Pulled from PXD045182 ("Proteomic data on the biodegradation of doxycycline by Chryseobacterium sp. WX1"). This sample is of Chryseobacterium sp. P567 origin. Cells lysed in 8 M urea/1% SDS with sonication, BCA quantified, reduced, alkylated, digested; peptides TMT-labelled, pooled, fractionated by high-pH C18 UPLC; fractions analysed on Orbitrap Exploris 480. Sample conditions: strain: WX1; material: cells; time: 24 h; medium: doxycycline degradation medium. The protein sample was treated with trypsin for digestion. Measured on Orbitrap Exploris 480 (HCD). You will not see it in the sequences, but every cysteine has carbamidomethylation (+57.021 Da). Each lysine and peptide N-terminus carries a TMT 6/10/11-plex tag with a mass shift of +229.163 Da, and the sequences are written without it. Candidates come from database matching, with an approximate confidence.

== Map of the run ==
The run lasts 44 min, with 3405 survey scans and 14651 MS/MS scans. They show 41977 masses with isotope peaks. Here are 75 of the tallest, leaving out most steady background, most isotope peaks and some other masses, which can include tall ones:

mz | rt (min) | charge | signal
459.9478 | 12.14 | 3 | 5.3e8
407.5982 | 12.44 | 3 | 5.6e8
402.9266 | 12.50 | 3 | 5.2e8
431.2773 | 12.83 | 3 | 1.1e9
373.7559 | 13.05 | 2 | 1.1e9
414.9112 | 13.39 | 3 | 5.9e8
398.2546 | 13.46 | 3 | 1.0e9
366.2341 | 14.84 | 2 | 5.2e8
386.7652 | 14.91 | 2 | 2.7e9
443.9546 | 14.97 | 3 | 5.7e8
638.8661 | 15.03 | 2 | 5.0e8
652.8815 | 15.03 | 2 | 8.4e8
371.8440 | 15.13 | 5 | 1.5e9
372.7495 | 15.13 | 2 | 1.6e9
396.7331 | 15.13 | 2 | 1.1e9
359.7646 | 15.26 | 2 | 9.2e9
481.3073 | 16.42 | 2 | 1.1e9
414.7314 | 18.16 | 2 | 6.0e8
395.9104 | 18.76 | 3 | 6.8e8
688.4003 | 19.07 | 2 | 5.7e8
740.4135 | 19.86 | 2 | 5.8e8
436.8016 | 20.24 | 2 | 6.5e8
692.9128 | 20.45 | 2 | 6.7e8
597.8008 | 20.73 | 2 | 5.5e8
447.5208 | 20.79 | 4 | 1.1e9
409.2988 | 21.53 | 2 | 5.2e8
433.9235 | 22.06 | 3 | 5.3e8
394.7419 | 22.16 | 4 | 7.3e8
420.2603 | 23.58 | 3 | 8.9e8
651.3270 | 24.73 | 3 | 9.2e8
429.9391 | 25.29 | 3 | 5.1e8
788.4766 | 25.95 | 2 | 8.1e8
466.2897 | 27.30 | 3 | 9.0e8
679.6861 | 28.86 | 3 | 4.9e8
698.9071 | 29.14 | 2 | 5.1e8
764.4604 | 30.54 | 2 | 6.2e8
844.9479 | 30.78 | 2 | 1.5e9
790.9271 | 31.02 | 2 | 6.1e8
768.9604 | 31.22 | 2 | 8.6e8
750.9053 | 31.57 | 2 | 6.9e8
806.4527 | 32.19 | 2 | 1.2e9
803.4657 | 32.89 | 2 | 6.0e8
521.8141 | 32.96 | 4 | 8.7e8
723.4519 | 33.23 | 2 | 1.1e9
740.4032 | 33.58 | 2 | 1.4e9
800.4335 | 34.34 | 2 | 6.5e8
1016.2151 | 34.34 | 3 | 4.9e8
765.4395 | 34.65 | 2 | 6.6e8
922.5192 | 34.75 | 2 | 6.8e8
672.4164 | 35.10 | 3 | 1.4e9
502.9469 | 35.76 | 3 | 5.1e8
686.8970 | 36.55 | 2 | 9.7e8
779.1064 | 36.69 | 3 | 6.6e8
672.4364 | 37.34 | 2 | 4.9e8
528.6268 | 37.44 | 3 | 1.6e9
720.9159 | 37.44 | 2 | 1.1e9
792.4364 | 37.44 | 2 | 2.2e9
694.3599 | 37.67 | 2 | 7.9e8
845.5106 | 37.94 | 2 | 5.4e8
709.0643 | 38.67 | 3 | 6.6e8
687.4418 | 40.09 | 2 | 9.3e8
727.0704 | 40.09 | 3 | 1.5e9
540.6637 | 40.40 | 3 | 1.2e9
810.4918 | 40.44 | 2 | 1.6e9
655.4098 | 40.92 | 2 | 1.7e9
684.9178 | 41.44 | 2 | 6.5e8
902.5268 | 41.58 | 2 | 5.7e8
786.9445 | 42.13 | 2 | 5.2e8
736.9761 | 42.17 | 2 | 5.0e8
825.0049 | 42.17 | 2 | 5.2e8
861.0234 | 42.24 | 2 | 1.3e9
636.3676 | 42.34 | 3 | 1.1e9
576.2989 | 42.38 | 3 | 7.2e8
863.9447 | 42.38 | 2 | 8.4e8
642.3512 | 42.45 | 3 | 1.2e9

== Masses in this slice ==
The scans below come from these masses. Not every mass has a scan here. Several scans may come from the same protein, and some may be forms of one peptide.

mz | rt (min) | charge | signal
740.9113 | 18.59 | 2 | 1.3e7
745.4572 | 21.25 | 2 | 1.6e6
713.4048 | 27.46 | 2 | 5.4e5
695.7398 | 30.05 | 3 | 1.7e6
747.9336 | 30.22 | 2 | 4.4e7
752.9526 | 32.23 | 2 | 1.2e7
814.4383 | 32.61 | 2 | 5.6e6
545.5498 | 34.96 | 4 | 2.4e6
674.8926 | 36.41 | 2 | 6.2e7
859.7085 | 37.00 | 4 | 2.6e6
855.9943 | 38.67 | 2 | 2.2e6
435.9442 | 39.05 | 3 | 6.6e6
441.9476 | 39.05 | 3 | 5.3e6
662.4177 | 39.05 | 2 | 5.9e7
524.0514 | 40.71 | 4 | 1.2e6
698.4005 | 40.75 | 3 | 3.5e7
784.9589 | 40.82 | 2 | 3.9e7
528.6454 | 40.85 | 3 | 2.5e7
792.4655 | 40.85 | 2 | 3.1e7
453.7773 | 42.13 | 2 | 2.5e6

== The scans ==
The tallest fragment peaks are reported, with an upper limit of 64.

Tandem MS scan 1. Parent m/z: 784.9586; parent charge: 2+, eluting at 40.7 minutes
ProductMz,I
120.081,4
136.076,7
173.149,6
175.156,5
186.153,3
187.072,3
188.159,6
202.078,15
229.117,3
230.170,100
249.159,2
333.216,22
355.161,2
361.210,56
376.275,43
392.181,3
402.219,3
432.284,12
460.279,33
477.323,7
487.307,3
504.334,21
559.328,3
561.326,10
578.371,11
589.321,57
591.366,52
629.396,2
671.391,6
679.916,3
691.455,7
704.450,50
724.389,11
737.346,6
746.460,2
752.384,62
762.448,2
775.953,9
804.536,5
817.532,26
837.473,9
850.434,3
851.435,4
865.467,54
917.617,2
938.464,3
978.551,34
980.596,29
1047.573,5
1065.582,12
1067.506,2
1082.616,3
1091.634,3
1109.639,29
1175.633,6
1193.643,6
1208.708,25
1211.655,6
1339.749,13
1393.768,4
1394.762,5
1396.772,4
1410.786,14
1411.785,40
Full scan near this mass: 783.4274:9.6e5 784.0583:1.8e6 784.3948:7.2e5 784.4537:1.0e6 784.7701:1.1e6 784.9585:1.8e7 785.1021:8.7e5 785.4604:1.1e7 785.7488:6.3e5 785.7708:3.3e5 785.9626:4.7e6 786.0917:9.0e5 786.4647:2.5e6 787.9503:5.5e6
Labelled peaks: y1+ (376.275); y2+ (504.334); y3+ (591.366); y4+ (704.450); y5+ (817.532); y6+ (980.596); y7+ (1109.639); y8+ (1208.708); b1+ (361.210); b2+ (460.279); b3+ (589.321); b4+ (752.384); b5+ (865.467); b6+ (978.551); b7+ (1065.582); b8+ (1193.643); y2-NH3+ (487.307); y7-H2O+ (1091.634); b7-H2O+ (1047.573); b8-H2O+ (1175.633); a1+ (333.216); a2+ (432.284); a3+ (561.326); a4+ (724.389); a5+ (837.473); prec-H2O++ (775.953); int VE (229.117); int VEY (392.181); Imm-Y (136.076); whole tag (230.170)
Proposed peptide: MVEYILSQK, probability 99%

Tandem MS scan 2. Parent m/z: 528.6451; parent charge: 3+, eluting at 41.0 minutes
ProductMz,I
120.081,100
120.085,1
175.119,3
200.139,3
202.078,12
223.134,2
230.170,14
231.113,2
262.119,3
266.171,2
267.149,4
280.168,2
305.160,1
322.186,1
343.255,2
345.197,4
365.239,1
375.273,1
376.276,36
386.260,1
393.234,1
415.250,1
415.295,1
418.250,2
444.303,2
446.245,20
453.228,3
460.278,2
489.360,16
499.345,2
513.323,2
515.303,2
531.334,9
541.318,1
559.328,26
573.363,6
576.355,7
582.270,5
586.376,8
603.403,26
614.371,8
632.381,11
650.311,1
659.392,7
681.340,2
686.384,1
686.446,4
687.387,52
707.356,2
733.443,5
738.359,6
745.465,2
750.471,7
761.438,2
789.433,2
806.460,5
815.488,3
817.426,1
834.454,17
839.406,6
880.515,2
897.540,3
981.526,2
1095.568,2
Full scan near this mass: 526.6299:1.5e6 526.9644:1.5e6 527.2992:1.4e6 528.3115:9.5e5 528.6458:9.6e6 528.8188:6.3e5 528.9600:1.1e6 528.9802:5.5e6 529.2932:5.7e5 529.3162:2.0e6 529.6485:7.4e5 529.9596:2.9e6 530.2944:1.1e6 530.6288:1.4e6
Labelled peaks: y1+ (376.276); y2+ (489.360); y3+ (603.403); y4+ (750.471); y5+ (897.540); b1+ (345.197); b2+ (446.245); b3+ (559.328); b4+ (687.387); b5+ (834.454); b6+ (981.526); b7+ (1095.568); y3-NH3+ (586.376); y4-NH3+ (733.443); y5-NH3+ (880.515); b3-H2O+ (541.318); b5-NH3+ (817.426); a2+ (418.250); a3+ (531.334); a4+ (659.392); a5+ (806.460); int FN (262.119); Imm-F (120.081); whole tag (230.170)
Proposed peptide: DTLQFFNIK, probability 99%

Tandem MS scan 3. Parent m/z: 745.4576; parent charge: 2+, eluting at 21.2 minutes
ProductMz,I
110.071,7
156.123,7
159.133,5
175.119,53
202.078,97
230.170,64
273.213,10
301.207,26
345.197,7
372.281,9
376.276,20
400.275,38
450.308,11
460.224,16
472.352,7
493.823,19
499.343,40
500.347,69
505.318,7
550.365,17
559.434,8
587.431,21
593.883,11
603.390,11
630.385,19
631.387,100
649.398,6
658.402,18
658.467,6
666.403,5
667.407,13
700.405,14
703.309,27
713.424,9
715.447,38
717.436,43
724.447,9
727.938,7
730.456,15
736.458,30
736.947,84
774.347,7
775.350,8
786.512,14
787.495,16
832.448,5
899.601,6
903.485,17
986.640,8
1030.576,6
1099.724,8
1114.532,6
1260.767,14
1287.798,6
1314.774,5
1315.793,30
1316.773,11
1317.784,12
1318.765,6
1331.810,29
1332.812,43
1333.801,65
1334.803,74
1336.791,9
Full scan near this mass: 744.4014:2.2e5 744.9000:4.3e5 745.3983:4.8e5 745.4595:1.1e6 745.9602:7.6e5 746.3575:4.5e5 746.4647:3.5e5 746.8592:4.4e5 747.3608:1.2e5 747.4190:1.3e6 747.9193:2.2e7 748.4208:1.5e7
Labelled peaks: y1+ (175.119); y7+ (832.448); y8+ (903.485); b1+ (587.431); b2+ (658.467); b3+ (786.512); b4+ (899.601); b4++ (450.308); b5+ (986.640); b5++ (493.823); b6+ (1099.724); b6++ (550.365); b7++ (593.883); b8+ (1315.793); b8++ (658.402); b8-H2O++ (649.398); a1+ (559.434); a8+ (1287.798); prec-H2O++ (736.458); prec-NH3++ (736.947); whole tag (230.170)
Proposed peptide: KAQLSLSER, probability 99%

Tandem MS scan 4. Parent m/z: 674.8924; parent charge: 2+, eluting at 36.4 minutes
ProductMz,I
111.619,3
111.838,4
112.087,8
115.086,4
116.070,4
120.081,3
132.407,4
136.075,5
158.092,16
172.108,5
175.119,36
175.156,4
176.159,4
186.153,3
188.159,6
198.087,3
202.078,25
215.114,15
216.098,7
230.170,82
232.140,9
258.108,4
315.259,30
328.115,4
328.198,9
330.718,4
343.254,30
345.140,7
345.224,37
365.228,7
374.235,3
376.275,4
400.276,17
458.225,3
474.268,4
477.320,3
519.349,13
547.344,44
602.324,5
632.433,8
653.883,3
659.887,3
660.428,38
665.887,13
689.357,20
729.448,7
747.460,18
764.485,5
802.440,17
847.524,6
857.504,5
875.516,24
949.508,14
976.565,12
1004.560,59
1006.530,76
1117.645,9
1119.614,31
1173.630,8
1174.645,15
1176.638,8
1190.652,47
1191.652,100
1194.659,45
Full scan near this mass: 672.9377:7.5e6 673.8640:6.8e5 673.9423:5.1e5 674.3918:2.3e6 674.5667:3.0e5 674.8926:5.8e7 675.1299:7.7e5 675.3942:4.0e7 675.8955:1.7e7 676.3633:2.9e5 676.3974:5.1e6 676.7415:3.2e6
Labelled peaks: y1+ (175.119); y2+ (232.140); y3+ (345.224); y4+ (474.268); y5+ (602.324); y6+ (689.357); y7+ (802.440); y8+ (949.508); y9+ (1006.530); b1+ (343.254); b2+ (400.276); b3+ (547.344); b4+ (660.428); b5+ (747.460); b6+ (875.516); b7+ (1004.560); b8+ (1117.645); y1-NH3+ (158.092); y2-NH3+ (215.114); y3-NH3+ (328.198); b5-H2O+ (729.448); b6-H2O+ (857.504); a1+ (315.259); a3+ (519.349); a4+ (632.433); a6+ (847.524); a7+ (976.565); prec-H2O++ (665.887); int SQ-H2O (198.087); int SQ (216.098); int QE (258.108); int SQE (345.140); int ISQE (458.225); Imm-R-NH3 (112.087); Imm-F (120.081); whole tag (230.170)
Proposed peptide: LGFISQEIGR, probability 99%

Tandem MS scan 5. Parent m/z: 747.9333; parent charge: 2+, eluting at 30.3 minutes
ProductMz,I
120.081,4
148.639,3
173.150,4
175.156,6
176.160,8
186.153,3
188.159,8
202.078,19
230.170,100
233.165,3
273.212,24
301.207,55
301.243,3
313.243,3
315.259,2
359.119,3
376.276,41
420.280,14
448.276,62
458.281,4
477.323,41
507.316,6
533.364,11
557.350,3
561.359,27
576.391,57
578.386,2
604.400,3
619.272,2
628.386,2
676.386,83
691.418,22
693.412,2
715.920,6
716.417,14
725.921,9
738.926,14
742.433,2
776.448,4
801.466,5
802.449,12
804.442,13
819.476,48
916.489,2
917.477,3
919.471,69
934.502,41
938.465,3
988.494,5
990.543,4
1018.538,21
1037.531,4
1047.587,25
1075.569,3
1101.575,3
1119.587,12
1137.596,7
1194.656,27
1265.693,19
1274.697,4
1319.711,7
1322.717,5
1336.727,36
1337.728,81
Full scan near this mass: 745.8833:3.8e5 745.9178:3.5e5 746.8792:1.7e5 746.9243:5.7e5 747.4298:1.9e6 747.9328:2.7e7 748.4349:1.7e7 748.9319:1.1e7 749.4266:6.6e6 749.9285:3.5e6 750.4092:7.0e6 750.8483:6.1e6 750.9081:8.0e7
Labelled peaks: y1+ (376.276); y2+ (477.323); y3+ (576.391); y4+ (691.418); y5+ (819.476); y6+ (934.502); y7+ (1047.587); y8+ (1194.656); b1+ (301.207); b2+ (448.276); b3+ (561.359); b4+ (676.386); b5+ (804.442); b6+ (919.471); b7+ (1018.538); b8+ (1119.587); y5-H2O+ (801.466); y5-NH3+ (802.449); y6-H2O+ (916.489); y6-NH3+ (917.477); b8-H2O+ (1101.575); a1+ (273.212); a2+ (420.280); a3+ (533.364); a5+ (776.448); a7+ (990.543); prec-H2O++ (738.926); int DQD (359.119); Imm-F (120.081); whole tag (230.170)
Proposed peptide: AFIDQDVTK, probability 99%

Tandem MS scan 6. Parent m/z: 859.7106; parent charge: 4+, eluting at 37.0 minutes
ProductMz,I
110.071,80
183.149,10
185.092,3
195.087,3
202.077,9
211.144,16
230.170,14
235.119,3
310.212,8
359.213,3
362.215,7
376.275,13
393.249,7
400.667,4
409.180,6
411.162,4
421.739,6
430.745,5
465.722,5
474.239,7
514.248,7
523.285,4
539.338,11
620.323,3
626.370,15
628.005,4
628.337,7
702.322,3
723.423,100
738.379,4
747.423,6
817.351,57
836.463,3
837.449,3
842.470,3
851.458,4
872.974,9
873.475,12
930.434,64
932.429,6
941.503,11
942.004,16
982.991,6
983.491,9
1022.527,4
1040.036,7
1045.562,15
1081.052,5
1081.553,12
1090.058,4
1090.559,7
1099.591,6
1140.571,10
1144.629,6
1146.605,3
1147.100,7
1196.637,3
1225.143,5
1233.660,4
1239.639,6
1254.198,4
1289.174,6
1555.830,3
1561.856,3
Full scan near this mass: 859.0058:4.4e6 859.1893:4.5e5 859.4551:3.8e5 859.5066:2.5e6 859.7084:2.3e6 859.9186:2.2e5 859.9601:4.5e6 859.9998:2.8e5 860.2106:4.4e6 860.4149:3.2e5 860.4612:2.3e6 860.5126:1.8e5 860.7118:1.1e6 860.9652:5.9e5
Labelled peaks: y1+ (376.275); y2+ (539.338); y3+ (626.370); y4+ (723.423); y4++ (362.215); y5++ (430.745); y7+ (1045.562); y7++ (523.285); y8+ (1144.629); y14++ (872.974); y15++ (941.503); y15+++ (628.005); b1+ (359.213); b2+ (474.239); b4+ (702.322); b5+ (817.351); b6+ (930.434); b8+ (1140.571); b9+ (1239.639); b16++ (982.991); b18++ (1090.058); b19++ (1146.605); y5-H2O+ (842.470); y5-H2O++ (421.739); b18-H2O++ (1081.052); int IP-CO (183.149); int PS (185.092); int HG (195.087); int IP (211.144); int HP (235.119); int PLV (310.212); int HGTD (411.162); Imm-H (110.071); whole tag (230.170); y15+++ M+1 (628.337); y14++ M+1 (873.475); y15++ M+1 (942.004); b16++ M+1 (983.491); b18++ M+1 (1090.559); b19++ M+1 (1147.100)
Proposed peptide: EDNNDIPLVTTLHGTDITLVGQHPSYK, probability 99%

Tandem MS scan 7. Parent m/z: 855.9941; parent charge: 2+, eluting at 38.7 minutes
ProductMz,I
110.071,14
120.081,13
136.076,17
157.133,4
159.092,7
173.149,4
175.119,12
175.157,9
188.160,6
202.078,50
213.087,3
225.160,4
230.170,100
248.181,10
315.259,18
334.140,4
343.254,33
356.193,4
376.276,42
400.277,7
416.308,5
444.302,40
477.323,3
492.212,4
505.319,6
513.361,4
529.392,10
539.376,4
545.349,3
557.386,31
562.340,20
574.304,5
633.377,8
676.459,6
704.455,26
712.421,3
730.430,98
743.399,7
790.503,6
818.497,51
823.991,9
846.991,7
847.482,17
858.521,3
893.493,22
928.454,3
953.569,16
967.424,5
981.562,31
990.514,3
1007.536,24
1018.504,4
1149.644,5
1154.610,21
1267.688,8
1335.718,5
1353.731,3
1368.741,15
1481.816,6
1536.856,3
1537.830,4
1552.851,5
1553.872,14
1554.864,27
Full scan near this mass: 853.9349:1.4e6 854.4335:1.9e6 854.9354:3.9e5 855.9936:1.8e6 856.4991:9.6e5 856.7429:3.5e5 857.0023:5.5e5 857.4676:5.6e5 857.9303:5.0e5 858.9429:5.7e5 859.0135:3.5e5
Labelled peaks: y1+ (376.276); y2+ (505.319); y3+ (562.340); y4+ (633.377); y5+ (730.430); y6+ (893.493); y7+ (1007.536); y8+ (1154.610); y9+ (1267.688); y10+ (1368.741); b1+ (343.254); b2+ (444.302); b3+ (557.386); b4+ (704.455); b5+ (818.497); b6+ (981.562); b8+ (1149.644); b10+ (1335.718); y5-H2O+ (712.421); y7-NH3+ (990.514); b3-H2O+ (539.376); a1+ (315.259); a2+ (416.308); a3+ (529.392); a4+ (676.459); a5+ (790.503); a6+ (953.569); prec-H2O++ (846.991); prec-NH3++ (847.482); Imm-F (120.081); Imm-Y (136.076); whole tag (230.170)
Proposed peptide: LTLFNYPAGEK, probability 99%

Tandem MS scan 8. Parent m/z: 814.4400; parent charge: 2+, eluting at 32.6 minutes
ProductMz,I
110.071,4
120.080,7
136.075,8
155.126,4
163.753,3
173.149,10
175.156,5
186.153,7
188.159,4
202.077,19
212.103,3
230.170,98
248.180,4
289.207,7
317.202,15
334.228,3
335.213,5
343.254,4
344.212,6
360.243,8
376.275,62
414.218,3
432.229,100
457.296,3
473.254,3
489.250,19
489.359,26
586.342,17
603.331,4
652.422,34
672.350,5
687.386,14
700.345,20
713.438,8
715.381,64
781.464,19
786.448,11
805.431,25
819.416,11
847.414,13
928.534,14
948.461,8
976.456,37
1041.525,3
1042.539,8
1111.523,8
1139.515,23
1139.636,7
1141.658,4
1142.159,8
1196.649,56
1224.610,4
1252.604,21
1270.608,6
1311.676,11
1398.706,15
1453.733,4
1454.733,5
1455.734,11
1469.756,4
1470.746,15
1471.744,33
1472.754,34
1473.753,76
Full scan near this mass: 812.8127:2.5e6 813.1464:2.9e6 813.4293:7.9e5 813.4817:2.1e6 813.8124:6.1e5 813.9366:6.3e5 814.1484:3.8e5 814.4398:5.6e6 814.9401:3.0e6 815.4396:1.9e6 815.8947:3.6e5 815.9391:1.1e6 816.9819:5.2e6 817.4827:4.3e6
Labelled peaks: y1+ (376.275); y2+ (489.359); y3+ (652.422); y4+ (781.464); y5+ (928.534); y7+ (1139.636); y8+ (1196.649); y9+ (1311.676); b1+ (317.202); b2+ (432.229); b3+ (489.250); b5+ (700.345); b6+ (847.414); b7+ (976.456); b8+ (1139.515); b9+ (1252.604); b2-H2O+ (414.218); a1+ (289.207); a5+ (672.350); a6+ (819.416); a7+ (948.461); a8+ (1111.523); a9+ (1224.610); prec-H2O++ (805.431); int PN (212.103); Imm-F (120.080); Imm-Y (136.075); whole tag (230.170)
Proposed peptide: SDGPNFEYLK, probability 99%

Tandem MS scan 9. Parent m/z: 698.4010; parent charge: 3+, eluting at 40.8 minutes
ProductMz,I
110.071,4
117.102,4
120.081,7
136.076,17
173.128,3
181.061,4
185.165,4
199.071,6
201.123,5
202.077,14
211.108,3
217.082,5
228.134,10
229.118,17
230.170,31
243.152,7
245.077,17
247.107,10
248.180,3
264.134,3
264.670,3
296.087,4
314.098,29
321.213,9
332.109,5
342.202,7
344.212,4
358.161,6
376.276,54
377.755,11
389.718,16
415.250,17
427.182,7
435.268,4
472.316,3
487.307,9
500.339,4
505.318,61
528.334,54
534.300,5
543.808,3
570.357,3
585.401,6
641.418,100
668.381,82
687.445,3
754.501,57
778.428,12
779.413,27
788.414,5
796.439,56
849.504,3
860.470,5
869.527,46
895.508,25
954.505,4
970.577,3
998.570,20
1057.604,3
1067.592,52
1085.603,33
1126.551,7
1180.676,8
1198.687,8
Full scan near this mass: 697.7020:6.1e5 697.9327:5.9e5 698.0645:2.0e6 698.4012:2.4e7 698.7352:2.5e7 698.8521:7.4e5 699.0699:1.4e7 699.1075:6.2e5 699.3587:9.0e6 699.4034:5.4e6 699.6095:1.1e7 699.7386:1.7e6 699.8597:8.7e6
Labelled peaks: y1+ (376.276); y2+ (505.318); y3+ (668.381); y4+ (796.439); y5+ (895.508); b1+ (344.212); b2+ (415.250); b3+ (528.334); b4+ (641.418); b5+ (754.501); b6+ (869.527); b7+ (998.570); b8+ (1085.603); b9+ (1198.687); y2-H2O+ (487.307); y4-H2O+ (778.428); y4-NH3+ (779.413); y4-H2O++ (389.718); b8-H2O+ (1067.592); b9-H2O+ (1180.676); a3+ (500.339); a7+ (970.577); a8+ (1057.604); int SL-CO (173.128); int ES-H2O (199.071); int SL (201.123); int ES (217.082); int VQ (228.134); int LD (229.118); int DE (245.077); int DES-H2O (314.098); int DES (332.109); int LLD (342.202); int LDE (358.161); Imm-Y (136.076); whole tag (230.170)
Proposed peptide: NALLLDESLVQYEK, probability 99%

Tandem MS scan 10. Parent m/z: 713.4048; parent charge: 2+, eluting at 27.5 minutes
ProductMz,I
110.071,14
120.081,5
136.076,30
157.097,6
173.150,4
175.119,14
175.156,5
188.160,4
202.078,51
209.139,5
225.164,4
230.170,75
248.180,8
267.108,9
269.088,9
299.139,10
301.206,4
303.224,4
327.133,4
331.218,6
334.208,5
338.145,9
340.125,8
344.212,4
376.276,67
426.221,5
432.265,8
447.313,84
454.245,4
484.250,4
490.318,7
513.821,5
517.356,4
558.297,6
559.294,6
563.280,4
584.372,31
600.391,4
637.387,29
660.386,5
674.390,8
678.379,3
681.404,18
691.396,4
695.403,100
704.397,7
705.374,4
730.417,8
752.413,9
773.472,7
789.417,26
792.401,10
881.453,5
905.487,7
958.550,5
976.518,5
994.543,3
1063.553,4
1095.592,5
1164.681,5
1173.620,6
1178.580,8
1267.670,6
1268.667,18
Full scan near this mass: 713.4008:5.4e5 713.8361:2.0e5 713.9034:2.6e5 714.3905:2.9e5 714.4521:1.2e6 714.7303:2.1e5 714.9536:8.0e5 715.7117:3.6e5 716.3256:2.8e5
Labelled peaks: y1+ (376.276); y2+ (490.318); y3+ (637.387); y4+ (752.413); y5+ (881.453); y6+ (994.543); y7+ (1095.592); b1+ (331.218); b2+ (432.265); b4+ (674.390); b5+ (789.417); a1+ (303.224); a3+ (517.356); prec-H2O++ (704.397); Imm-F (120.081); whole tag (230.170)
Proposed peptide: TTIEN(deam)FNK, probability 99%

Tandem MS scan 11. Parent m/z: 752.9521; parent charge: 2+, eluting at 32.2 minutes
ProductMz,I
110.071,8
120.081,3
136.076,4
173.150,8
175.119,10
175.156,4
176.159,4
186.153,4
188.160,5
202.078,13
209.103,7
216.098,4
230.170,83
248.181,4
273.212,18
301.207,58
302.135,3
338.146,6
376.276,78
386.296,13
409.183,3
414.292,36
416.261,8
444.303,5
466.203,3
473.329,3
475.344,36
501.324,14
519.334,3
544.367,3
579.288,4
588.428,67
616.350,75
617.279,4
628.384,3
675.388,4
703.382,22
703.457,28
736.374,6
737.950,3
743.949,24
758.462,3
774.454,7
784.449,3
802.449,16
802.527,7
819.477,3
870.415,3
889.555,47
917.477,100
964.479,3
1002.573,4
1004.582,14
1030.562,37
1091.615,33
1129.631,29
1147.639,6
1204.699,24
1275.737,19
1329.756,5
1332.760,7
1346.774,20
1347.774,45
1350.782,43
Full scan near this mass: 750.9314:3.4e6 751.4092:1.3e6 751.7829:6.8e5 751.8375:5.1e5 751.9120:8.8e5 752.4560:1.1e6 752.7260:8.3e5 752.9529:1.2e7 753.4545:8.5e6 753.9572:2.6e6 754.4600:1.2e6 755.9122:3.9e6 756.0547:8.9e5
Labelled peaks: y1+ (376.276); y2+ (475.344); y3+ (588.428); y4+ (703.457); y5+ (802.527); y6+ (889.555); y7+ (1004.582); y8+ (1091.615); y9+ (1204.699); b1+ (301.207); b2+ (414.292); b3+ (501.324); b4+ (616.350); b5+ (703.382); b6+ (802.449); b7+ (917.477); b8+ (1030.562); b9+ (1129.631); a1+ (273.212); a2+ (386.296); a3+ (473.329); a5+ (675.388); a6+ (774.454); a8+ (1002.573); prec-H2O++ (743.949); int DSV (302.135); whole tag (230.170)
Proposed peptide: ALSDSVDIVK, probability 99%

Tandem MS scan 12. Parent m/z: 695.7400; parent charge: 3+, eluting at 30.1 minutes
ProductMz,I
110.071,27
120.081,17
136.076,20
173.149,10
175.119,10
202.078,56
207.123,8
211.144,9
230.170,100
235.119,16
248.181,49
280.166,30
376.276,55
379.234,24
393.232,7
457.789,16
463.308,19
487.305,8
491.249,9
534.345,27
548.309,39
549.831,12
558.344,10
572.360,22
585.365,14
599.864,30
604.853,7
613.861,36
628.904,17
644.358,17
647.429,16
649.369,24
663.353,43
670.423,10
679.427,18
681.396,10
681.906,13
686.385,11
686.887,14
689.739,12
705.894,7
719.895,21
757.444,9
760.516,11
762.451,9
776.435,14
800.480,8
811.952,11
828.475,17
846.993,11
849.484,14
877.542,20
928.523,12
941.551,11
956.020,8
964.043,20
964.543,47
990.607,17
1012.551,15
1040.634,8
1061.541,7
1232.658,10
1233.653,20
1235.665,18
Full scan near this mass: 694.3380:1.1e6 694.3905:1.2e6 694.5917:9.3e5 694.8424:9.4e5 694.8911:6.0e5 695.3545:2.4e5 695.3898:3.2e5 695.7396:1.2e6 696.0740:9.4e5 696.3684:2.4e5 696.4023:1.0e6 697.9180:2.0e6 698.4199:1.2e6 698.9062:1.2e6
Labelled peaks: y1+ (376.276); y2+ (463.308); y3+ (534.345); y4+ (647.429); y5+ (760.516); y7+ (990.607); y11++ (846.993); b1+ (393.232); b5++ (548.309); b7++ (663.353); b8++ (719.895); b9++ (776.435); b10++ (811.952); prec-H2O+++ (689.739); Imm-Y (136.076); whole tag (230.170)
Proposed peptide: YSEKD(me)TELLASK, probability 50%; alternatively YSE(me)KDTELLASK, probability 40%
Same sequence; the site is what is uncertain.

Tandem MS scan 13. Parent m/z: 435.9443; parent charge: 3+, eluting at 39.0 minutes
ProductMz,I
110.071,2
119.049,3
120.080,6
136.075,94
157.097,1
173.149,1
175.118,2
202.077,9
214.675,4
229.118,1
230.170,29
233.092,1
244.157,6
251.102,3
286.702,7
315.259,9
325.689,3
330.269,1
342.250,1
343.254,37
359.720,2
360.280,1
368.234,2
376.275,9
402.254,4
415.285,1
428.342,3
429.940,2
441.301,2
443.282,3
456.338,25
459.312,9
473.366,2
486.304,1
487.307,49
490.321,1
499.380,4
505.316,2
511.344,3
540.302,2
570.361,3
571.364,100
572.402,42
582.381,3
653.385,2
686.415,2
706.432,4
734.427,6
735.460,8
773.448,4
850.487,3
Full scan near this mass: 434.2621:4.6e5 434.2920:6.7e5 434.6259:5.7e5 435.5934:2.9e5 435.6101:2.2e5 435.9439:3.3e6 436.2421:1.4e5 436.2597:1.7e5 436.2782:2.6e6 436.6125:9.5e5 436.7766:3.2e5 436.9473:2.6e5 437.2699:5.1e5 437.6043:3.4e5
Labelled peaks: y1+ (376.275); y2+ (459.312); y3+ (572.402); y3++ (286.702); y4+ (735.460); y4++ (368.234); y5+ (850.487); b1+ (343.254); b2+ (456.338); b3+ (571.364); b4+ (734.427); y2-H2O+ (441.301); y4-NH3++ (359.720); a1+ (315.259); a2+ (428.342); a4+ (706.432); prec-H2O+++ (429.940); int ID (229.118); Imm-Y (136.075); whole tag (230.170)
Proposed peptide: LIDYLT(-h2o)K, probability 90%

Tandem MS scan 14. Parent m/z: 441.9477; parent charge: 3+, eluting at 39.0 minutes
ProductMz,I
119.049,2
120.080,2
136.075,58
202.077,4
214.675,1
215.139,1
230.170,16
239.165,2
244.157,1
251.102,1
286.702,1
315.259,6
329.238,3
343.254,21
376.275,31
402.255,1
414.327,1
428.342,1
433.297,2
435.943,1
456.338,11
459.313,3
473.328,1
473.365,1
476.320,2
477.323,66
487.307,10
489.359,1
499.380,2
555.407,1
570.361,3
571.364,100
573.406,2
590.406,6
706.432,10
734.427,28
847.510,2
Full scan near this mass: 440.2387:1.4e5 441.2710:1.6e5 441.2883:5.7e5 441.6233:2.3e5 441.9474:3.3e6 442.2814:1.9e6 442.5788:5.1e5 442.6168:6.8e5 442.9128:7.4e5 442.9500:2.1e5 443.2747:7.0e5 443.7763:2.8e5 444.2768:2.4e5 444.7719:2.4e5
Compared with scan 13, this peptide measures about 18.01 Da heavier. The peaks in common include scan 13's b1+, b2+, b3+, b4+ and y1+. Shifted by that mass: scan 13's y2+ to 477.323, y3+ to 590.406.
Labelled peaks: y1+ (376.275); y2+ (477.323); y2++ (239.165); y3+ (590.406); b1+ (343.254); b2+ (456.338); b3+ (571.364); b4+ (734.427); b5+ (847.510); y2-H2O+ (459.313); y3-H2O++ (286.702); a1+ (315.259); a2+ (428.342); a4+ (706.432); prec-H2O+++ (435.943); int LT (215.139); Imm-Y (136.075); whole tag (230.170)
Proposed peptide: LIDYLTK, probability 99%

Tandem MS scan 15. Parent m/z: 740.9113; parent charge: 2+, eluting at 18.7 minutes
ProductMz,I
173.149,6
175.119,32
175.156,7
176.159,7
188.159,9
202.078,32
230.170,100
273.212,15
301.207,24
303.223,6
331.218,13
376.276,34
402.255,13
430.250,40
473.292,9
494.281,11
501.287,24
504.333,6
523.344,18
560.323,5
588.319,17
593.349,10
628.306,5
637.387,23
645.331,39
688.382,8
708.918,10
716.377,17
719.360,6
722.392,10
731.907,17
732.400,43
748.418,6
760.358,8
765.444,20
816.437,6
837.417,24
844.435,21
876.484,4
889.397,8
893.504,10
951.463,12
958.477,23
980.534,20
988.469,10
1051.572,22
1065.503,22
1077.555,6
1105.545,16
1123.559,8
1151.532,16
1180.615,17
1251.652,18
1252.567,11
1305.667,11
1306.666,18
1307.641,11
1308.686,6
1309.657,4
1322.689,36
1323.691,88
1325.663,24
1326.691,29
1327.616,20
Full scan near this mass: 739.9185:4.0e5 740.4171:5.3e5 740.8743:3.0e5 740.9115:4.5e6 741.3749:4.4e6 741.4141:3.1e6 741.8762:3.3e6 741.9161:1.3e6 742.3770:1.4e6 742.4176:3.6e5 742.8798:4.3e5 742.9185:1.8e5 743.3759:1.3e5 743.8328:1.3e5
Labelled peaks: y1+ (376.276); y2+ (523.344); y3+ (637.387); y4+ (765.444); y5+ (893.504); y6+ (980.534); y7+ (1051.572); y8+ (1180.615); b1+ (301.207); b2+ (430.250); b3+ (501.287); b4+ (588.319); b5+ (716.377); b6+ (844.435); b7+ (958.477); b8+ (1105.545); y4-NH3+ (748.418); y5-NH3+ (876.484); a1+ (273.212); a2+ (402.255); a3+ (473.292); a4+ (560.323); a5+ (688.382); a6+ (816.437); a8+ (1077.555); prec-H2O++ (731.907); prec-NH3++ (732.400); whole tag (230.170)
Proposed peptide: AEASQQNFK, probability 99%
Apparently also in the isolation window: TYVEDNNIER/2 at m/z 741.37, with y1+ (175.119); b2+ (494.281); b3+ (593.349); y5+ (645.331); b4+ (722.392); y6+ (760.358); b5+ (837.417); y7+ (889.397); b6+ (951.463); y8+ (988.469); b7+ (1065.503); y9+ (1151.532)

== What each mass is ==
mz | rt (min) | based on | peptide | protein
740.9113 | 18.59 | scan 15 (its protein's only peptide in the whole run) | AEASQQNFK | DUF4280 domain-containing protein (A0A0N0IYH1) (rests on one peptide)
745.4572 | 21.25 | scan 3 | KAQLSLSER | Urea amidohydrolase (A0A411DL59)
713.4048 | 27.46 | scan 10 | TTIEN(deam)FNK | bshA
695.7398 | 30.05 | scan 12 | YSEKD(me)TELLASK (site uncertain) | C-type cytochrome (A0A411DLS1)
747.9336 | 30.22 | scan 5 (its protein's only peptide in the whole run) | AFIDQDVTK | Acetyltransferase (A0A411DJP5) (rests on one peptide)
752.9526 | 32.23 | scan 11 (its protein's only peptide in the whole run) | ALSDSVDIVK | NADP-dependent oxidoreductase (A0A411DRX0) (rests on one peptide)
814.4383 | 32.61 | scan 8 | SDGPNFEYLK | YicC family protein (A0A411DK90)
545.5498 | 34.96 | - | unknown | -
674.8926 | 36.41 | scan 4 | LGFISQEIGR | YicC family protein (A0A411DK90)
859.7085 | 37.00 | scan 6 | EDNNDIPLVTTLHGTDITLVGQHPSYK | bshA
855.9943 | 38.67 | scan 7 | LTLFNYPAGEK | Urea amidohydrolase (A0A411DL59)
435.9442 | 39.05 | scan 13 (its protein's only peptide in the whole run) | LIDYLT(-h2o)K | Lipoprotein (A0A411DJB2) (rests on one peptide)
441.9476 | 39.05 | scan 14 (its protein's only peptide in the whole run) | LIDYLTK | Lipoprotein (A0A411DJB2) (rests on one peptide)
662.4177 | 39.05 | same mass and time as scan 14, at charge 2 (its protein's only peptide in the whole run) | LIDYLTK | Lipoprotein (A0A411DJB2) (rests on one peptide)
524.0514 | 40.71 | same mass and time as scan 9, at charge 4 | NALLLDESLVQYEK | a variant or close relative of Efflux RND transporter periplasmic adaptor subunit (A0A411DJS4)
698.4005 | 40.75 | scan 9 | NALLLDESLVQYEK | a variant or close relative of Efflux RND transporter periplasmic adaptor subunit (A0A411DJS4)
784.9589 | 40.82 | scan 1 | MVEYILSQK | C-type cytochrome (A0A411DLS1)
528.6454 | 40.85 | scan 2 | DTLQFFNIK | bshA
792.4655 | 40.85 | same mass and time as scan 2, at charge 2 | DTLQFFNIK | bshA
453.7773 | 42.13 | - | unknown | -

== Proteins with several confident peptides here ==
- Scans 1 and 12: 2 peptides of C-type cytochrome (EU348_09025, A0A411DLS1, Chryseobacterium indologenes). These scans cover residues 76-87 and 115-123 of its 124 residues.
- Scans 2, 6 and 10: 3 peptides of N-acetyl-alpha-D-glucosaminyl L-malate synthase BshA (bshA, A0A5R9PMK5, Chryseobacterium indologenes). These scans cover residues 109-135, 158-166 and 370-377 of its 382 residues.
- Scans 3 and 7: 2 peptides of Urea amidohydrolase (EU348_07965, A0A411DL59, Chryseobacterium indologenes). These scans cover residues 11-19 and 70-80 of its 161 residues.
- Scans 4 and 8: 2 peptides of YicC family protein (EU348_06065, A0A411DK90, Chryseobacterium indologenes). These scans cover residues 96-105 and 240-249 of its 285 residues.